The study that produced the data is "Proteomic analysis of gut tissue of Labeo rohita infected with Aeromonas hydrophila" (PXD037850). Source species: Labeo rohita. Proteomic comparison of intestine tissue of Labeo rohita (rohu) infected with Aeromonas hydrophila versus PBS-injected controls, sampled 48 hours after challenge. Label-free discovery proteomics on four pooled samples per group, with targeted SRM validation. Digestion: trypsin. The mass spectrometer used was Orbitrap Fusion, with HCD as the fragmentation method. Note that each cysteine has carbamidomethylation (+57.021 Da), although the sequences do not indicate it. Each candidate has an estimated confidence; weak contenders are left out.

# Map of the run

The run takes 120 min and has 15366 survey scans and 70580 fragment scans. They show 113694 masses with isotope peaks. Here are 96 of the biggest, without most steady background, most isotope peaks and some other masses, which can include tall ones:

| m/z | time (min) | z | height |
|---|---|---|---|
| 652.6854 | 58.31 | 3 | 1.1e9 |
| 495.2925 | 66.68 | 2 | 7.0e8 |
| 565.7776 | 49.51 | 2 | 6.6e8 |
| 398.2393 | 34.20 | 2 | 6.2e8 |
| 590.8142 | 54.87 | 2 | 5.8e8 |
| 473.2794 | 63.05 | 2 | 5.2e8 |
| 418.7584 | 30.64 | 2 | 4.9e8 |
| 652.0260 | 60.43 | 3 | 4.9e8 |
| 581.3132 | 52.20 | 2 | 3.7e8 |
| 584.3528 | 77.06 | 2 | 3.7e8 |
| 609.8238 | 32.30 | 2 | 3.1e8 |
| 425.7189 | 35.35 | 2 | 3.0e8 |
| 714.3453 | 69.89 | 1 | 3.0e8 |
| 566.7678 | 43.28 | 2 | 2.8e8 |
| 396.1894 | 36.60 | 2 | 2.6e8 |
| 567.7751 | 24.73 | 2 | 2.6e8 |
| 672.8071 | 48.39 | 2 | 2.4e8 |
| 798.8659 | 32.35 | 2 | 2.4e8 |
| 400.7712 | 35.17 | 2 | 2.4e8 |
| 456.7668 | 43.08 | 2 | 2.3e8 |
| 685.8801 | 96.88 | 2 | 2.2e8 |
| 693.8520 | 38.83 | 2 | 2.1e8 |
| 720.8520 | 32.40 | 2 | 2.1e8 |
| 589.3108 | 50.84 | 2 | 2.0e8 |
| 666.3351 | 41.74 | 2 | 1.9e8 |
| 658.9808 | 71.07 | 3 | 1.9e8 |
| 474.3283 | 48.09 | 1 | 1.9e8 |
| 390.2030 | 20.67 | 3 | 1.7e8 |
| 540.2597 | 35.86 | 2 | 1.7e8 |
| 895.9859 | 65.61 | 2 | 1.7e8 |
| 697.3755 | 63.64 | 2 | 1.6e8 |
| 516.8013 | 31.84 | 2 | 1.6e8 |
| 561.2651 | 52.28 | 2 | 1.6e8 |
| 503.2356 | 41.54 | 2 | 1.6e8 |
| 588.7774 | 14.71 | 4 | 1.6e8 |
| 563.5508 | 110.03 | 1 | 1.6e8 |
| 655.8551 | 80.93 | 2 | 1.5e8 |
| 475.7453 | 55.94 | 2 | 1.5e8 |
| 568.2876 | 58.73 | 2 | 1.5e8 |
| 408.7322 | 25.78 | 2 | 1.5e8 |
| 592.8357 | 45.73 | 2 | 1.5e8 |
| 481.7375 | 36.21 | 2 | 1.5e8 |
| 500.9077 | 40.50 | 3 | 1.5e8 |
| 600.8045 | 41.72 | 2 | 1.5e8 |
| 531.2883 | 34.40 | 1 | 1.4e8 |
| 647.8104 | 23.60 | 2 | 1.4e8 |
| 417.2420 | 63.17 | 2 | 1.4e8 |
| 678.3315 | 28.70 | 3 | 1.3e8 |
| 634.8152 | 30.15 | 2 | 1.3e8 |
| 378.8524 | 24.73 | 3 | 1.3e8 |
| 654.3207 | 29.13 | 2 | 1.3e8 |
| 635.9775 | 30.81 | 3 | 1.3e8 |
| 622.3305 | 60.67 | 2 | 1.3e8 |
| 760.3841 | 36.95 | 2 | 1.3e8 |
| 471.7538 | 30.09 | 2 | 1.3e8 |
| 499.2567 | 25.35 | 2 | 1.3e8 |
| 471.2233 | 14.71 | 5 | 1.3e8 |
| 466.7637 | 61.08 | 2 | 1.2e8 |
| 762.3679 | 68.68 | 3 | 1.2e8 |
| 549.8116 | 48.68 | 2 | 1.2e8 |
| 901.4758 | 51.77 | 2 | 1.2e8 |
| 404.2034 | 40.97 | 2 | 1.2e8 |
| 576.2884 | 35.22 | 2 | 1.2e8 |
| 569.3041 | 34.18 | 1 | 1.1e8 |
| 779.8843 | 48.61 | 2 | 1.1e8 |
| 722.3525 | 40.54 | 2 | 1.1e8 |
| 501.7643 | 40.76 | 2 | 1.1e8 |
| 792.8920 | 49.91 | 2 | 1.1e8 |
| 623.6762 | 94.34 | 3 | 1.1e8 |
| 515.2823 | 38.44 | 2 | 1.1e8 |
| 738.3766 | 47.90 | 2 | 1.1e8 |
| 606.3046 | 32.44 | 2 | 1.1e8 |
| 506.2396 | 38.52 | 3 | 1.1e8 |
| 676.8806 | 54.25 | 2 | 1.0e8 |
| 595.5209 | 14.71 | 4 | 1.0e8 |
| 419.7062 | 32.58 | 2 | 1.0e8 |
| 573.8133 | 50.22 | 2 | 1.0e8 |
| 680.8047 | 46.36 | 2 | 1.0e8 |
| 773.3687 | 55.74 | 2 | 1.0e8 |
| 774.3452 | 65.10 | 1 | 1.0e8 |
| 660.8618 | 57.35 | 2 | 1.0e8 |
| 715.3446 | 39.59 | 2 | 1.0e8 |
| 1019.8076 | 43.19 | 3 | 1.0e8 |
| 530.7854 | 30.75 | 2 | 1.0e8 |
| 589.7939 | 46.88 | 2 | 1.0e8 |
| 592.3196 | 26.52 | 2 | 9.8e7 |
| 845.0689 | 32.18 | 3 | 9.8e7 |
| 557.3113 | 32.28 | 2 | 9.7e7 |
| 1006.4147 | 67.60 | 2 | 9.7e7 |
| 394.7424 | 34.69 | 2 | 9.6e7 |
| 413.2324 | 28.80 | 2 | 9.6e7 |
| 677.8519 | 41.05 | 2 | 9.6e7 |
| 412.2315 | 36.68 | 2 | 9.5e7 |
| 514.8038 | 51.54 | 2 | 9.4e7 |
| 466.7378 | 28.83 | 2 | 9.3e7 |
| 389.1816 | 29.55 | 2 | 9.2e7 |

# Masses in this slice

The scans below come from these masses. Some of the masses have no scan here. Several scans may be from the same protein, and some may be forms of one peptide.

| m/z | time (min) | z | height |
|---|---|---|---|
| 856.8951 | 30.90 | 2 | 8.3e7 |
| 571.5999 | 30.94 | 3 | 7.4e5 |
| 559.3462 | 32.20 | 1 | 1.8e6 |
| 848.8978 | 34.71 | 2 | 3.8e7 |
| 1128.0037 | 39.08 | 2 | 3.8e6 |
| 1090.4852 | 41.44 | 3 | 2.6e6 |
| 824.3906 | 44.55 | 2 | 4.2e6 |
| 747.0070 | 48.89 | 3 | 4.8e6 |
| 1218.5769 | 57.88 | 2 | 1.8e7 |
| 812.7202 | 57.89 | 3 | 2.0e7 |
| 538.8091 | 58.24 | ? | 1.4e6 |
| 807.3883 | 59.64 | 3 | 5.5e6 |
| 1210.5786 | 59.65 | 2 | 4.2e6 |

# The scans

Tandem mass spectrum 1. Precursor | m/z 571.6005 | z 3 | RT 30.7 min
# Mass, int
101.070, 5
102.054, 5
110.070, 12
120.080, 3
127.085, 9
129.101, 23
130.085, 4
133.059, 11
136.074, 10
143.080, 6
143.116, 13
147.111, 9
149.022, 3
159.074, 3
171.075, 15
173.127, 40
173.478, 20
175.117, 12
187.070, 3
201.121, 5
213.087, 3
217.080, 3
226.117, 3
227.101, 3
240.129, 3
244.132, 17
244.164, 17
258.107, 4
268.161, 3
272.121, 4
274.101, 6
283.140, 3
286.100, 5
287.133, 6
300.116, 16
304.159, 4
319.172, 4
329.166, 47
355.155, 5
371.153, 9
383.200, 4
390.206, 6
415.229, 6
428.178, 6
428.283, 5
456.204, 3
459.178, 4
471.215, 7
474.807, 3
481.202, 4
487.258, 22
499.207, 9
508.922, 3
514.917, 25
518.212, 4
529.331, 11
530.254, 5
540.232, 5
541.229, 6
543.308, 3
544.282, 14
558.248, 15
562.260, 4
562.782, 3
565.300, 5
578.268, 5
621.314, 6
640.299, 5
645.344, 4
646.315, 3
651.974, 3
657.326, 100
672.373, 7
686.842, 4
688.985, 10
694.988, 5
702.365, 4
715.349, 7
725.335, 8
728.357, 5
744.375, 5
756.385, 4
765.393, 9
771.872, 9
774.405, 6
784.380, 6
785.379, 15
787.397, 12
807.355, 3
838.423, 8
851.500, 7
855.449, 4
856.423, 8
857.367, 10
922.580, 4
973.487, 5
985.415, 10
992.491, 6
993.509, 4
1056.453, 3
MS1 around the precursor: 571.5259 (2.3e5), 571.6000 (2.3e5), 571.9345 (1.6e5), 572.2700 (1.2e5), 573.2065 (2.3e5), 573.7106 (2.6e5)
Labelled peaks:
y1 175.117
y3 319.172
y4 390.206
y5 487.258
y5^2+ 244.132
y6 544.282
y7 657.326
y7^2+ 329.166
y8 728.357
y9 785.379
y10 856.423
y13^2+ 578.268
b3 274.101
b5 459.178
b6 558.248
b11 985.415
b12 1056.453
y7-NH3 640.299
b6-H2O 540.232
a6 530.254
int. GPA 226.117
int. GEA 258.107
int. GPAG 283.140
int. P[Oxidation]GE 300.116
int. P[Oxidation]GEA 371.153
int. P[Oxidation]GEAGA 499.207
Q immonium 101.070
E immonium 102.054
Interpretation: SGEQGVP[Oxidation]GEAGAP[Oxidation]GPAGSR (more likely than not, 70%); another sequence or form (less likely, 30%)

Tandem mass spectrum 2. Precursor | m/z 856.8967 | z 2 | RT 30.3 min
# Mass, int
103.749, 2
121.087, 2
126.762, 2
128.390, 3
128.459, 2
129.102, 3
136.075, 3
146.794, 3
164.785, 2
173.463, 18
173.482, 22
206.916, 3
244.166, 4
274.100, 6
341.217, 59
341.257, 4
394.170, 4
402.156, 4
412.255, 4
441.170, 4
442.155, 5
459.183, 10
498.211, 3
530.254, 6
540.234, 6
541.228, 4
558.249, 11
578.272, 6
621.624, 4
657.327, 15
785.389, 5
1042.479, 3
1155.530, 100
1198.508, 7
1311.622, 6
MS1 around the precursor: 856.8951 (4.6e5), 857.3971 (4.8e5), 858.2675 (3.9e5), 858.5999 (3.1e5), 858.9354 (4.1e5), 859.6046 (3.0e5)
Labelled peaks:
y7 657.327
y9 785.389
y12 1042.479
y13 1155.530
y13^2+ 578.272
y15 1311.622
b3 274.100
b4 402.156
b5 459.183
b6 558.249
b5-H2O 441.170
b5-NH3 442.155
b6-H2O 540.234
b6-NH3 541.228
a6 530.254
Interpretation: SGEQGVP[Oxidation]GEAGAP[Oxidation]GPAGSR (less likely, 35%); another sequence or form (more likely than not, 65%)

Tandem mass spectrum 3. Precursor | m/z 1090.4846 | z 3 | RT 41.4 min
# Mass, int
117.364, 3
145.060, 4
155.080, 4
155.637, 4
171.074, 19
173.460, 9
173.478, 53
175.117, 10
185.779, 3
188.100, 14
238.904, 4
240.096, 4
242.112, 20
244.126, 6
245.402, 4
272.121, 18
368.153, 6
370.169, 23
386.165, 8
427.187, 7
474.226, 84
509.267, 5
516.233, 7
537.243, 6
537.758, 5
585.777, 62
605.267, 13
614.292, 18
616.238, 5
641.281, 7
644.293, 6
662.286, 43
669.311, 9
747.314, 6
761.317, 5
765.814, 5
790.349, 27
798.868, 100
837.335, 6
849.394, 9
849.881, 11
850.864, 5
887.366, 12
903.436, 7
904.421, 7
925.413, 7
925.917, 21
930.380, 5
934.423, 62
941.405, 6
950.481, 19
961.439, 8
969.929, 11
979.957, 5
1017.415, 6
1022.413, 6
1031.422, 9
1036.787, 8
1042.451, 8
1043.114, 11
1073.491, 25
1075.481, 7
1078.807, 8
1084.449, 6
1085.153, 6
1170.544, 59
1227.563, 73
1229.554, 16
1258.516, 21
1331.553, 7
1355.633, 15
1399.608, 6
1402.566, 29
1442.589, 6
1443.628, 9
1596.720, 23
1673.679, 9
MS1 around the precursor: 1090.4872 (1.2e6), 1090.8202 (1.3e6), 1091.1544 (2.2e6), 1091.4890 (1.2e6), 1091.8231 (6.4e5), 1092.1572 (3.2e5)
Labelled peaks: -
Interpretation: unidentified

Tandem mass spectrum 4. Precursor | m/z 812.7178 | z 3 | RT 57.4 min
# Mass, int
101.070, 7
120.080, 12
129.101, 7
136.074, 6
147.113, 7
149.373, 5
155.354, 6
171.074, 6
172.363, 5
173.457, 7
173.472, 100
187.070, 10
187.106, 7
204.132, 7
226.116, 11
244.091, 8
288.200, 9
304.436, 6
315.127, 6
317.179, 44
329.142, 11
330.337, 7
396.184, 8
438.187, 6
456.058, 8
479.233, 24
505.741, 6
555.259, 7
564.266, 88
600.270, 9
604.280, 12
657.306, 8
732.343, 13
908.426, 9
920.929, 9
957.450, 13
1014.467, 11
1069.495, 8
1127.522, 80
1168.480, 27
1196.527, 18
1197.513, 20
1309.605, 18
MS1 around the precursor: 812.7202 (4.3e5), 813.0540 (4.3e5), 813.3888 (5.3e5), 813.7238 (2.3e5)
Labelled peaks:
y1 147.113
y2 204.132
y3 317.179
y6 604.280
y8 732.343
y10 957.450
y10^2+ 479.233
y11 1014.467
y12 1127.522
y12^2+ 564.266
b2 187.070
b3 315.127
b13 1196.527
b14 1309.605
y1-H2O 129.101
y2-NH3 187.106
y7-H2O 657.306
y12-H2O^2+ 555.259
int. P[Oxidation]G 171.074
int. PQ 226.116
int. P[Oxidation]GPQ 396.184
int. PP[Oxidation]GFQG 600.270
Q immonium 101.070
F immonium 120.080
Interpretation: GEQGPAGPP[Oxidation]GFQGLP[Oxidation]GPQGATGEP[Oxidation]GK (less likely, 35%); another sequence or form (more likely than not, 65%)

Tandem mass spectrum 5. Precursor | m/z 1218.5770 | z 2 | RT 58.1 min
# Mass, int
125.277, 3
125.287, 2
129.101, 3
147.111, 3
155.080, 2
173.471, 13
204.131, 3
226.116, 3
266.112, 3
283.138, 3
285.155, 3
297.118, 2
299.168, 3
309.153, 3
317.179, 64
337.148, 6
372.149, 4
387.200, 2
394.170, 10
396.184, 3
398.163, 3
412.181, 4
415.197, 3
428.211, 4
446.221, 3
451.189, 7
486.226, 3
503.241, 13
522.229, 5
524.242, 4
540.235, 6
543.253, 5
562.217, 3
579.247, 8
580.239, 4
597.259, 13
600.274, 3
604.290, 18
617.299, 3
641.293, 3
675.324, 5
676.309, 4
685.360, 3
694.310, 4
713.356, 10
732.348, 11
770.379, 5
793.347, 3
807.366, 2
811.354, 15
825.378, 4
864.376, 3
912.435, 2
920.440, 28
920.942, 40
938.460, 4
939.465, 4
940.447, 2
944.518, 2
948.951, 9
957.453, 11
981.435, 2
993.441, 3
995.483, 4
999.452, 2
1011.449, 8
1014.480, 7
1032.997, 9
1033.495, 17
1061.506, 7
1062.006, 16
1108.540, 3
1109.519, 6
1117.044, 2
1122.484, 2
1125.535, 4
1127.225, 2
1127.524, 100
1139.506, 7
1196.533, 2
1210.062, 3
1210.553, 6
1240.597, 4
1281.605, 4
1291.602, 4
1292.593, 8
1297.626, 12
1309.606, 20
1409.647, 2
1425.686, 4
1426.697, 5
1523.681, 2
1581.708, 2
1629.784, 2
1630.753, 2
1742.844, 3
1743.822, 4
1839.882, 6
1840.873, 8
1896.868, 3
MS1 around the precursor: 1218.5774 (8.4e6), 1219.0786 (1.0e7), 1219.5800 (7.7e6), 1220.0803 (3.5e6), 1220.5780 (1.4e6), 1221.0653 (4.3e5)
Labelled peaks:
y1 147.111
y2 204.131
y3 317.179
y4 446.221
y5 503.241
y6 604.290
y7 675.324
y8 732.348
y10 957.453
y11 1014.480
y12 1127.524
y13 1240.597
y14 1297.626
y15 1425.686
y15^2+ 713.356
y17 1629.784
y18 1742.844
y19 1839.882
y19^2+ 920.440
y20^2+ 948.951
y22^2+ 1032.997
y23^2+ 1061.506
y24^2+ 1125.535
b4 372.149
b6 540.235
b7 597.259
b8 694.310
b9 807.366
b10 864.376
b11 1011.449
b12 1139.506
b13 1196.533
b14 1309.606
y1-H2O 129.101
y3-H2O 299.168
y4-H2O 428.211
y12-H2O 1109.519
b3-H2O 297.118
b5-H2O 451.189
b6-H2O 522.229
b7-H2O 579.247
b7-NH3 580.239
b8-H2O 676.309
b11-H2O 993.441
b12-NH3 1122.484
b14-H2O 1291.602
b14-NH3 1292.593
a14 1281.605
precursor-NH3^2+ 1210.062
int. GP 155.080
int. PQ 226.116
int. QGP 283.138
int. P[Oxidation]GPQ 396.184
int. EQGP 412.181
int. PP[Oxidation]GF 415.197
int. P[Oxidation]GPQGA 524.242
int. PP[Oxidation]GFQ 543.253
int. PP[Oxidation]GFQG 600.274
y19^2+ M+1 920.942
y22^2+ M+1 1033.495
y23^2+ M+1 1062.006
precursor-NH3^2+ M+1 1210.553
y15 M+1 1426.697
y19 M+1 1840.873
Interpretation: GEQGPAGPP[Oxidation]GFQGLP[Oxidation]GPQGATGEP[Oxidation]GK (highly likely, 90%)

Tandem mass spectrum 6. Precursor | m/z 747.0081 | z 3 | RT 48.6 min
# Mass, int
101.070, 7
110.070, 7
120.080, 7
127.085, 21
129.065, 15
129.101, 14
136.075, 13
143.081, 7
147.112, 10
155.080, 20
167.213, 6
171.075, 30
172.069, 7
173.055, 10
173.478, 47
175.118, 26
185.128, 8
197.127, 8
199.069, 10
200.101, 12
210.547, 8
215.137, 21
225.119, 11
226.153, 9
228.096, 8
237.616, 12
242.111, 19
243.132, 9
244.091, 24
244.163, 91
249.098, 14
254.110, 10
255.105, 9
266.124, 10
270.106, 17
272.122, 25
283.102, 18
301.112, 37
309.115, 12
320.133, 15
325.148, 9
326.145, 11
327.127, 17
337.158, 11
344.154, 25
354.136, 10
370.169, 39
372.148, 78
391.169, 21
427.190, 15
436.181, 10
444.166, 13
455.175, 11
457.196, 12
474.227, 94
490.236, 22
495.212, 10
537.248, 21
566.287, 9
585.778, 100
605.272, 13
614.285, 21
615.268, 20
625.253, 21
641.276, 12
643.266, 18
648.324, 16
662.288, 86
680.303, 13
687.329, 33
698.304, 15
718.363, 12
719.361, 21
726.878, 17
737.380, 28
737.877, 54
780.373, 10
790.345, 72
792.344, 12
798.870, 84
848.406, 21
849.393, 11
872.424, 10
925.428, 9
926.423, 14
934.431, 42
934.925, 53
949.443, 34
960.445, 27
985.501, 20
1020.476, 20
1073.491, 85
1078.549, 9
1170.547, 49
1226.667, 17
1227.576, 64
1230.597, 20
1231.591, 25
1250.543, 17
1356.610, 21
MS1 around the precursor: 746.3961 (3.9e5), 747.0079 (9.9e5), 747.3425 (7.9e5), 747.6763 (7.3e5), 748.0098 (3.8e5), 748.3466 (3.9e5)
Labelled peaks:
y1 175.118
y4 474.227
y4^2+ 237.616
y5 605.272
y6 662.288
y7 790.345
y9 960.445
y10 1073.491
y10^2+ 537.248
y11 1170.547
y11^2+ 585.778
y12 1227.576
y12^2+ 614.285
y16^2+ 798.870
y17^2+ 849.393
y19^2+ 934.431
b2 173.055
b3 244.091
b4 301.112
b5 372.148
b8 643.266
y3-NH3 344.154
y4-NH3 457.196
y19-H2O^2+ 925.428
b4-H2O 283.102
b5-H2O 354.136
b8-H2O 625.253
a8 615.268
int. GP-CO 127.085
int. AG 129.065
int. P[Oxidation]G-CO 143.081
int. GP 155.080
int. P[Oxidation]G 171.075
int. AQ 200.101
int. GAP[Oxidation] 242.111
int. P[Oxidation]GT-H2O 254.110
int. P[Oxidation]GT 272.122
int. GPP[Oxidation]G 325.148
int. P[Oxidation]GAQ 370.169
int. P[Oxidation]GAQG 427.190
int. PP[Oxidation]GLQG 566.287
Q immonium 101.070
y19^2+ M+1 934.925
Interpretation: GDAGAP[Oxidation]GTP[Oxidation]GAQGPP[Oxidation]GLQGMP[Oxidation]GER (more likely than not, 75%); another sequence or form (less likely, 25%)

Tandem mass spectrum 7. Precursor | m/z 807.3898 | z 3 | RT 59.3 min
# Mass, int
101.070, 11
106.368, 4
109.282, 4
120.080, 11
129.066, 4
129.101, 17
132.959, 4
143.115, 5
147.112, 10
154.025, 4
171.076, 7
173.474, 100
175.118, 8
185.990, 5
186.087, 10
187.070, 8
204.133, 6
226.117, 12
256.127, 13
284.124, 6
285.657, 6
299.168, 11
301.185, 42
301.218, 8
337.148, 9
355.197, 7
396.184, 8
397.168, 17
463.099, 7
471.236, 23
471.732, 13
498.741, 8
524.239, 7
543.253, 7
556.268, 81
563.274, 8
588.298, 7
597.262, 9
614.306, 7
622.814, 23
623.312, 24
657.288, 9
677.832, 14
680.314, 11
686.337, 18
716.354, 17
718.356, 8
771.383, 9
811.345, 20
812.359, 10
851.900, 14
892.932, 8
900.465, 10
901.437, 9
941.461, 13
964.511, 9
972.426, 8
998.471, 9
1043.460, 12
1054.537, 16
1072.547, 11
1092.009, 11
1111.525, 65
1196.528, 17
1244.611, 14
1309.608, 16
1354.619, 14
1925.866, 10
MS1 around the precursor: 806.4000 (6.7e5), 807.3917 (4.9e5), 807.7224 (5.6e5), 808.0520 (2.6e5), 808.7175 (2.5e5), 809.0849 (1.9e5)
Labelled peaks:
y1 147.112
y2 204.133
y3 301.185
y6 588.298
y8 716.354
y10 941.461
y10^2+ 471.236
y11 998.471
y12 1111.525
y12^2+ 556.268
b2 187.070
b7 597.262
b13 1196.528
b14 1309.608
y1-H2O 129.101
int. GPA 226.117
int. GEP 284.124
int. QGL 299.168
int. P[Oxidation]GPQ 396.184
int. P[Oxidation]GPQGA 524.239
int. PP[Oxidation]GFQ 543.253
Q immonium 101.070
F immonium 120.080
Interpretation: GEQGPAGPP[Oxidation]GFQGLP[Oxidation]GPQGATGEPGK (less likely, 35%); another sequence or form (more likely than not, 65%)

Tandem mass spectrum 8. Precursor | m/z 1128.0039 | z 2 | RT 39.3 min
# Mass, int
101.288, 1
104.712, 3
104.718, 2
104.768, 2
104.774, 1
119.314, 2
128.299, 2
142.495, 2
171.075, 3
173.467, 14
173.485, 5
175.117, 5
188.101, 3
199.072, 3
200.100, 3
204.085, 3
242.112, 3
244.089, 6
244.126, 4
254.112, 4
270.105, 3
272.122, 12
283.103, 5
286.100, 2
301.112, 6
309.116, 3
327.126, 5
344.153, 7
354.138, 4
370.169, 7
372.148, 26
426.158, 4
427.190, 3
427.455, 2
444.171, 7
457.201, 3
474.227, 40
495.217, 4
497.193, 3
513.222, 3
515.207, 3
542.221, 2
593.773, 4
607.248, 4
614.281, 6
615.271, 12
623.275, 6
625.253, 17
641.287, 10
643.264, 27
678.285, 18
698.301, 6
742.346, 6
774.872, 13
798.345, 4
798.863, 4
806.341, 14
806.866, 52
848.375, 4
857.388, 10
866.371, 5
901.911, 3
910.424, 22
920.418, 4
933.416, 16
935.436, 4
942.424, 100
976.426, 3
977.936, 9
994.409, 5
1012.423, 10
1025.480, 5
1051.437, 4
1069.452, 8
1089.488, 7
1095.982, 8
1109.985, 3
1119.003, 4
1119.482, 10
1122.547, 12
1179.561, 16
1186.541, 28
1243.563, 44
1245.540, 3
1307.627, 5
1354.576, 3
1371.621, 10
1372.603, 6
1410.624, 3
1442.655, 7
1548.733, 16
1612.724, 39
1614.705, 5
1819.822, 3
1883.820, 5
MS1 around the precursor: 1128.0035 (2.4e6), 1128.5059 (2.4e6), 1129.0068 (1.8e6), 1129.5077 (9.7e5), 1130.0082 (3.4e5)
Labelled peaks:
y1 175.117
y4 474.227
y6 678.285
y7 806.341
y10 1089.488
y11 1186.541
y12 1243.563
y13 1371.621
y14 1442.655
y16 1612.724
y16^2+ 806.866
y17^2+ 857.388
y19 1883.820
y19^2+ 942.424
y20^2+ 977.936
b3 244.089
b4 301.112
b5 372.148
b7 542.221
b8 643.264
b12 1012.423
b13 1069.452
y3-NH3 344.153
y4-NH3 457.201
y6-CH4SO 614.281
y7-CH4SO 742.346
y11-CH4SO 1122.547
y12-CH4SO 1179.561
y13-CH4SO 1307.627
y16-CH4SO 1548.733
y16-CH4SO^2+ 774.872
y16-NH3^2+ 798.345
y17-H2O^2+ 848.375
y19-CH4SO^2+ 910.424
y19-H2O^2+ 933.416
b4-H2O 283.103
b5-H2O 354.138
b8-H2O 625.253
b12-H2O 994.409
b13-H2O 1051.437
a8 615.271
precursor-NH3^2+ 1119.482
int. P[Oxidation]G 171.075
int. AQ 200.100
int. GAP[Oxidation] 242.112
int. P[Oxidation]GT-H2O 254.112
int. P[Oxidation]GT 272.122
int. P[Oxidation]GAQ 370.169
int. P[Oxidation]GAQG 427.190
int. P[Oxidation]GTP[Oxidation]GA 513.222
Interpretation: GDAGAP[Oxidation]GTP[Oxidation]GAQGPP[Oxidation]GLQGM[Oxidation]P[Oxidation]GER (more likely than not, 75%); another sequence or form (less likely, 25%)

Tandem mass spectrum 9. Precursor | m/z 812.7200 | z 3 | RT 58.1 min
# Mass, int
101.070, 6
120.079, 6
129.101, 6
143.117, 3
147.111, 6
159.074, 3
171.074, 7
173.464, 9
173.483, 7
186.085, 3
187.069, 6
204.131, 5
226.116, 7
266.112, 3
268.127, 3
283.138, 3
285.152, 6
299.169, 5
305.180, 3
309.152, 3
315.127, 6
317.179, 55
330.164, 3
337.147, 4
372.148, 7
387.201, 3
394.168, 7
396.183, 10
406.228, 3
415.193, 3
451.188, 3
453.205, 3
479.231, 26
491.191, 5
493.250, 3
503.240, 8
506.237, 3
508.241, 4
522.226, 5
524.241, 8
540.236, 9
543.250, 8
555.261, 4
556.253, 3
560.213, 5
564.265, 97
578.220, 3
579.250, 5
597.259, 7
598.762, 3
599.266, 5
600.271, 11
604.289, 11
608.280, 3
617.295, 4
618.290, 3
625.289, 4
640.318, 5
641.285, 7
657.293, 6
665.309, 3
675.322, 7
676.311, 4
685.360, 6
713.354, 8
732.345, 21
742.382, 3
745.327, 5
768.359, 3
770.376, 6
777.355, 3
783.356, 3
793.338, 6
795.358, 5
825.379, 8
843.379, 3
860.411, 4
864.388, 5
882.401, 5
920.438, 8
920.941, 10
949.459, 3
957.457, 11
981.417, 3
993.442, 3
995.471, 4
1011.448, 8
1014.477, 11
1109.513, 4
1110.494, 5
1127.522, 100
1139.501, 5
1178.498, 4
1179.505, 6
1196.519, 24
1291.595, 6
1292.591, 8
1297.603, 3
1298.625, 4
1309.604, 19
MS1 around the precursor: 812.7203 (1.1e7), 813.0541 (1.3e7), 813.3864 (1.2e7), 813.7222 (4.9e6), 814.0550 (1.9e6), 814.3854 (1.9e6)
Same neutral mass as scan 5, at another charge and at about the same time. The peaks in common include scan 5's y5, y6, y7, y8, y10, y11, y12 and y19^2+.
Labelled peaks:
y1 147.111
y2 204.131
y3 317.179
y5 503.240
y6 604.289
y7 675.322
y8 732.345
y9 860.411
y10 957.457
y10^2+ 479.231
y11 1014.477
y12 1127.522
y12^2+ 564.265
y19^2+ 920.438
b2 187.069
b3 315.127
b4 372.148
b6 540.236
b7 597.259
b11 1011.448
b12 1139.501
b13 1196.519
b14 1309.604
y1-H2O 129.101
y3-H2O 299.169
y9-NH3 843.379
y12-H2O 1109.513
y12-NH3 1110.494
y12-H2O^2+ 555.261
y14-H2O^2+ 640.318
b5-H2O 451.188
b6-H2O 522.226
b7-H2O 579.250
b11-H2O 993.442
b13-NH3 1179.505
b14-H2O 1291.595
a2 159.074
int. P[Oxidation]G 171.074
int. QG 186.085
int. PQ 226.116
int. GPP[Oxidation] 268.127
int. QGP 283.138
int. P[Oxidation]GPQ 396.183
int. PP[Oxidation]GF 415.193
int. P[Oxidation]GPQG 453.205
int. P[Oxidation]GPQGA 524.241
int. PP[Oxidation]GFQ 543.250
int. PP[Oxidation]GFQG 600.271
Q immonium 101.070
F immonium 120.079
y19^2+ M+1 920.941
b14-H2O M+1 1292.591
Interpretation: GEQGPAGPP[Oxidation]GFQGLP[Oxidation]GPQGATGEP[Oxidation]GK (more likely than not, 65%); another sequence or form (less likely, 35%)

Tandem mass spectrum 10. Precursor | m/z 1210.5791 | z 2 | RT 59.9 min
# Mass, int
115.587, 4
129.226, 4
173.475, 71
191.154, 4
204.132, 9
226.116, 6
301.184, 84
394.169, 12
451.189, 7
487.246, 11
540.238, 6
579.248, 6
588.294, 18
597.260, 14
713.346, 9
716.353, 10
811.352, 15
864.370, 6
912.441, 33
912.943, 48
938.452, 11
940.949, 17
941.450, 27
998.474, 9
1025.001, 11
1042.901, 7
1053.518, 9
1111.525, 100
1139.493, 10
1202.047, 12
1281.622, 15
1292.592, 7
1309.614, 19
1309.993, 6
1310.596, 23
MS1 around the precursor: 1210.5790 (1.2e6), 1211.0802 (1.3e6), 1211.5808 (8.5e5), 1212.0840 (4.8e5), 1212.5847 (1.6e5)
Compared with scan 5, the neutral mass is about 16.00 Da lighter. Recurring here: that scan's b6, b7, b10, b12, b14 and y2. Moved by the same mass: that scan's y3 to 301.184, y5 to 487.246, y6 to 588.294, y8 to 716.353, y10 to 941.450.
Labelled peaks:
y2 204.132
y3 301.184
y5 487.246
y6 588.294
y8 716.353
y10 941.450
y11 998.474
y12 1111.525
y14 1281.622
y19^2+ 912.441
y20^2+ 940.949
y22^2+ 1025.001
y23^2+ 1053.518
b6 540.238
b7 597.260
b10 864.370
b12 1139.493
b14 1309.614
b5-H2O 451.189
b7-H2O 579.248
b14-NH3 1292.592
precursor-NH3^2+ 1202.047
int. PQ 226.116
y19^2+ M+1 912.943
Interpretation: GEQGPAGPP[Oxidation]GFQGLP[Oxidation]GPQGATGEPGK (more likely than not, 70%); another sequence or form (less likely, 30%)

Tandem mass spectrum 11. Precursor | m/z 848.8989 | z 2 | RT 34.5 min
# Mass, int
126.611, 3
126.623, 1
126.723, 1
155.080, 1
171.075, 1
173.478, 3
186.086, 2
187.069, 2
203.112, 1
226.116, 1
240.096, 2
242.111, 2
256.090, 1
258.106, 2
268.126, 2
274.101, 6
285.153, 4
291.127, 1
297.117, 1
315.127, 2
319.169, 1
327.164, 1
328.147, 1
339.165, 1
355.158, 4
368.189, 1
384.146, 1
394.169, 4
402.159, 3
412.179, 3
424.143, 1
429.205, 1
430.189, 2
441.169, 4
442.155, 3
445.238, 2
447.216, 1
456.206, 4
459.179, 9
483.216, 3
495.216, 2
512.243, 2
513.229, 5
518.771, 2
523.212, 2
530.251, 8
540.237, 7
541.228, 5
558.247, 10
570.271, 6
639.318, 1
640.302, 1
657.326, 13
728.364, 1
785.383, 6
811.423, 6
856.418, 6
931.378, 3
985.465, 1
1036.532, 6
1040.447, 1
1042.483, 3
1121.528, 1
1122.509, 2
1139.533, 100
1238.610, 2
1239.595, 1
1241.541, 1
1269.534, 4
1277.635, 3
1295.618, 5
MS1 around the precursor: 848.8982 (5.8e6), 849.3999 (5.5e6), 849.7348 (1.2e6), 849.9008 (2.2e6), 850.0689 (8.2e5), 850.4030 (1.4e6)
Labelled peaks:
y3 319.169
y7 657.326
y8 728.364
y9 785.383
y10 856.418
y11 985.465
y12 1042.483
y13 1139.533
y13^2+ 570.271
y14 1238.610
y15 1295.618
b3 274.101
b4 402.159
b5 459.179
b6 558.247
b12 1040.447
y7-H2O 639.318
y7-NH3 640.302
y12-NH3^2+ 513.229
y13-H2O 1121.528
y13-NH3 1122.509
b3-H2O 256.090
b4-H2O 384.146
b5-H2O 441.169
b5-NH3 442.155
b6-H2O 540.237
a6 530.251
int. PG 155.080
int. P[Oxidation]G 171.075
int. QG 186.086
int. GE 187.069
int. GPA 226.116
int. EQ-H2O 240.096
int. GAP[Oxidation] 242.111
int. EQ 258.106
int. P[Oxidation]GP 268.126
int. QGV 285.153
int. GEQ-H2O 297.117
int. GEQ 315.127
int. AP[Oxidation]GP 339.165
int. PGEA 355.158
int. PGEAG 412.179
int. PGEAGA 483.216
Interpretation: SGEQGVPGEAGAP[Oxidation]GPAGSR (more likely than not, 65%); another sequence or form (less likely, 35%)

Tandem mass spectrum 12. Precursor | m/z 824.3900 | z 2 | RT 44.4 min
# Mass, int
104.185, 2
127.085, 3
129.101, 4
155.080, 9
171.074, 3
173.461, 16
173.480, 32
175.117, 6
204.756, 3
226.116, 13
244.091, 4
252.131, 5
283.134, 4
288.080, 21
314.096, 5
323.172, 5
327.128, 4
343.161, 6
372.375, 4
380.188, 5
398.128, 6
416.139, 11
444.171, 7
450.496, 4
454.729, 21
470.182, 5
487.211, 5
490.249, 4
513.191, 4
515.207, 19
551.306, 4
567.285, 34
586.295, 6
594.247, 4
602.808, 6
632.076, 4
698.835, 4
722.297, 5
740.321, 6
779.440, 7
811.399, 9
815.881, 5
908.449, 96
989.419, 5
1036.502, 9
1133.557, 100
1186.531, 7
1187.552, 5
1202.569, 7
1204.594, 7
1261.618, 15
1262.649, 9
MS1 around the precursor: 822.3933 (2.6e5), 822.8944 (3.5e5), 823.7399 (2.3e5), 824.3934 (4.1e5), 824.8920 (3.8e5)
Labelled peaks:
y1 175.117
y6 586.295
y9 811.399
y10 908.449
y10^2+ 454.729
y11^2+ 490.249
y12 1036.502
y13 1133.557
y13^2+ 567.285
y14 1204.594
y14^2+ 602.808
y15 1261.618
b3 288.080
b5 444.171
b6 515.207
b9 740.321
b7-H2O 594.247
b9-H2O 722.297
a6 487.211
precursor-NH3^2+ 815.881
int. PG-CO 127.085
int. PG 155.080
int. GAP 226.116
int. PGP 252.131
int. DVGA 343.161
int. PGAPG 380.188
Interpretation: DGDVGAPGAPGPAGPAGER (almost certain, 99%)

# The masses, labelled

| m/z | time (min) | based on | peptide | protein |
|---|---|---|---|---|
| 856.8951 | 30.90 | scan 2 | SGEQGVP[Oxidation]GEAGAP[Oxidation]GPAGSR (only a guess) | Collagen alpha-1(I) chain (A0ABQ8MUG8), if the peptide is right |
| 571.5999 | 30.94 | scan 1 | SGEQGVP[Oxidation]GEAGAP[Oxidation]GPAGSR (uncertain) | Collagen alpha-1(I) chain (A0ABQ8MUG8), if the peptide is right |
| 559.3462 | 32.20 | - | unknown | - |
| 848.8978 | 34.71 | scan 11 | SGEQGVPGEAGAP[Oxidation]GPAGSR (uncertain) | Collagen alpha-1(I) chain (A0ABQ8MUG8), if the peptide is right |
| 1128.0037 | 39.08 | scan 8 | GDAGAP[Oxidation]GTP[Oxidation]GAQGPP[Oxidation]GLQGM[Oxidation]P[Oxidation]GER (uncertain) | Collagen alpha-1(I) chain (A0ABQ8MUG8), if the peptide is right |
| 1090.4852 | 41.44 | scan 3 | unknown | - |
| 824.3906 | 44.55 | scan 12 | DGDVGAPGAPGPAGPAGER | Collagen alpha-1(I) chain (A0ABQ8MUG8) |
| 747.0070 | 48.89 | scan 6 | GDAGAP[Oxidation]GTP[Oxidation]GAQGPP[Oxidation]GLQGMP[Oxidation]GER (uncertain) | Collagen alpha-1(I) chain (A0ABQ8MUG8), if the peptide is right |
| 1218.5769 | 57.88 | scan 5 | GEQGPAGPP[Oxidation]GFQGLP[Oxidation]GPQGATGEP[Oxidation]GK | Collagen alpha-1(I) chain (A0ABQ8MUG8) |
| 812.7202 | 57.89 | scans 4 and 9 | GEQGPAGPP[Oxidation]GFQGLP[Oxidation]GPQGATGEP[Oxidation]GK (uncertain) | Collagen alpha-1(I) chain (A0ABQ8MUG8), if the peptide is right |
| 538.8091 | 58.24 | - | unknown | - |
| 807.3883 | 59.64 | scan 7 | GEQGPAGPP[Oxidation]GFQGLP[Oxidation]GPQGATGEPGK (only a guess) | Collagen alpha-1(I) chain (A0ABQ8MUG8), if the peptide is right |
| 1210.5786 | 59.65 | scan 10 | GEQGPAGPP[Oxidation]GFQGLP[Oxidation]GPQGATGEPGK (uncertain) | Collagen alpha-1(I) chain (A0ABQ8MUG8), if the peptide is right |

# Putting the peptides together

- Scans 5 and 12: 2 peptides of Collagen alpha-1(I) chain (H4Q32_010349, A0ABQ8MUG8). These scans cover residues 598-642 of its 1462 residues. Scans 1, 2, 4, 6, 7, 8, 9, 10 and 11 may belong here too.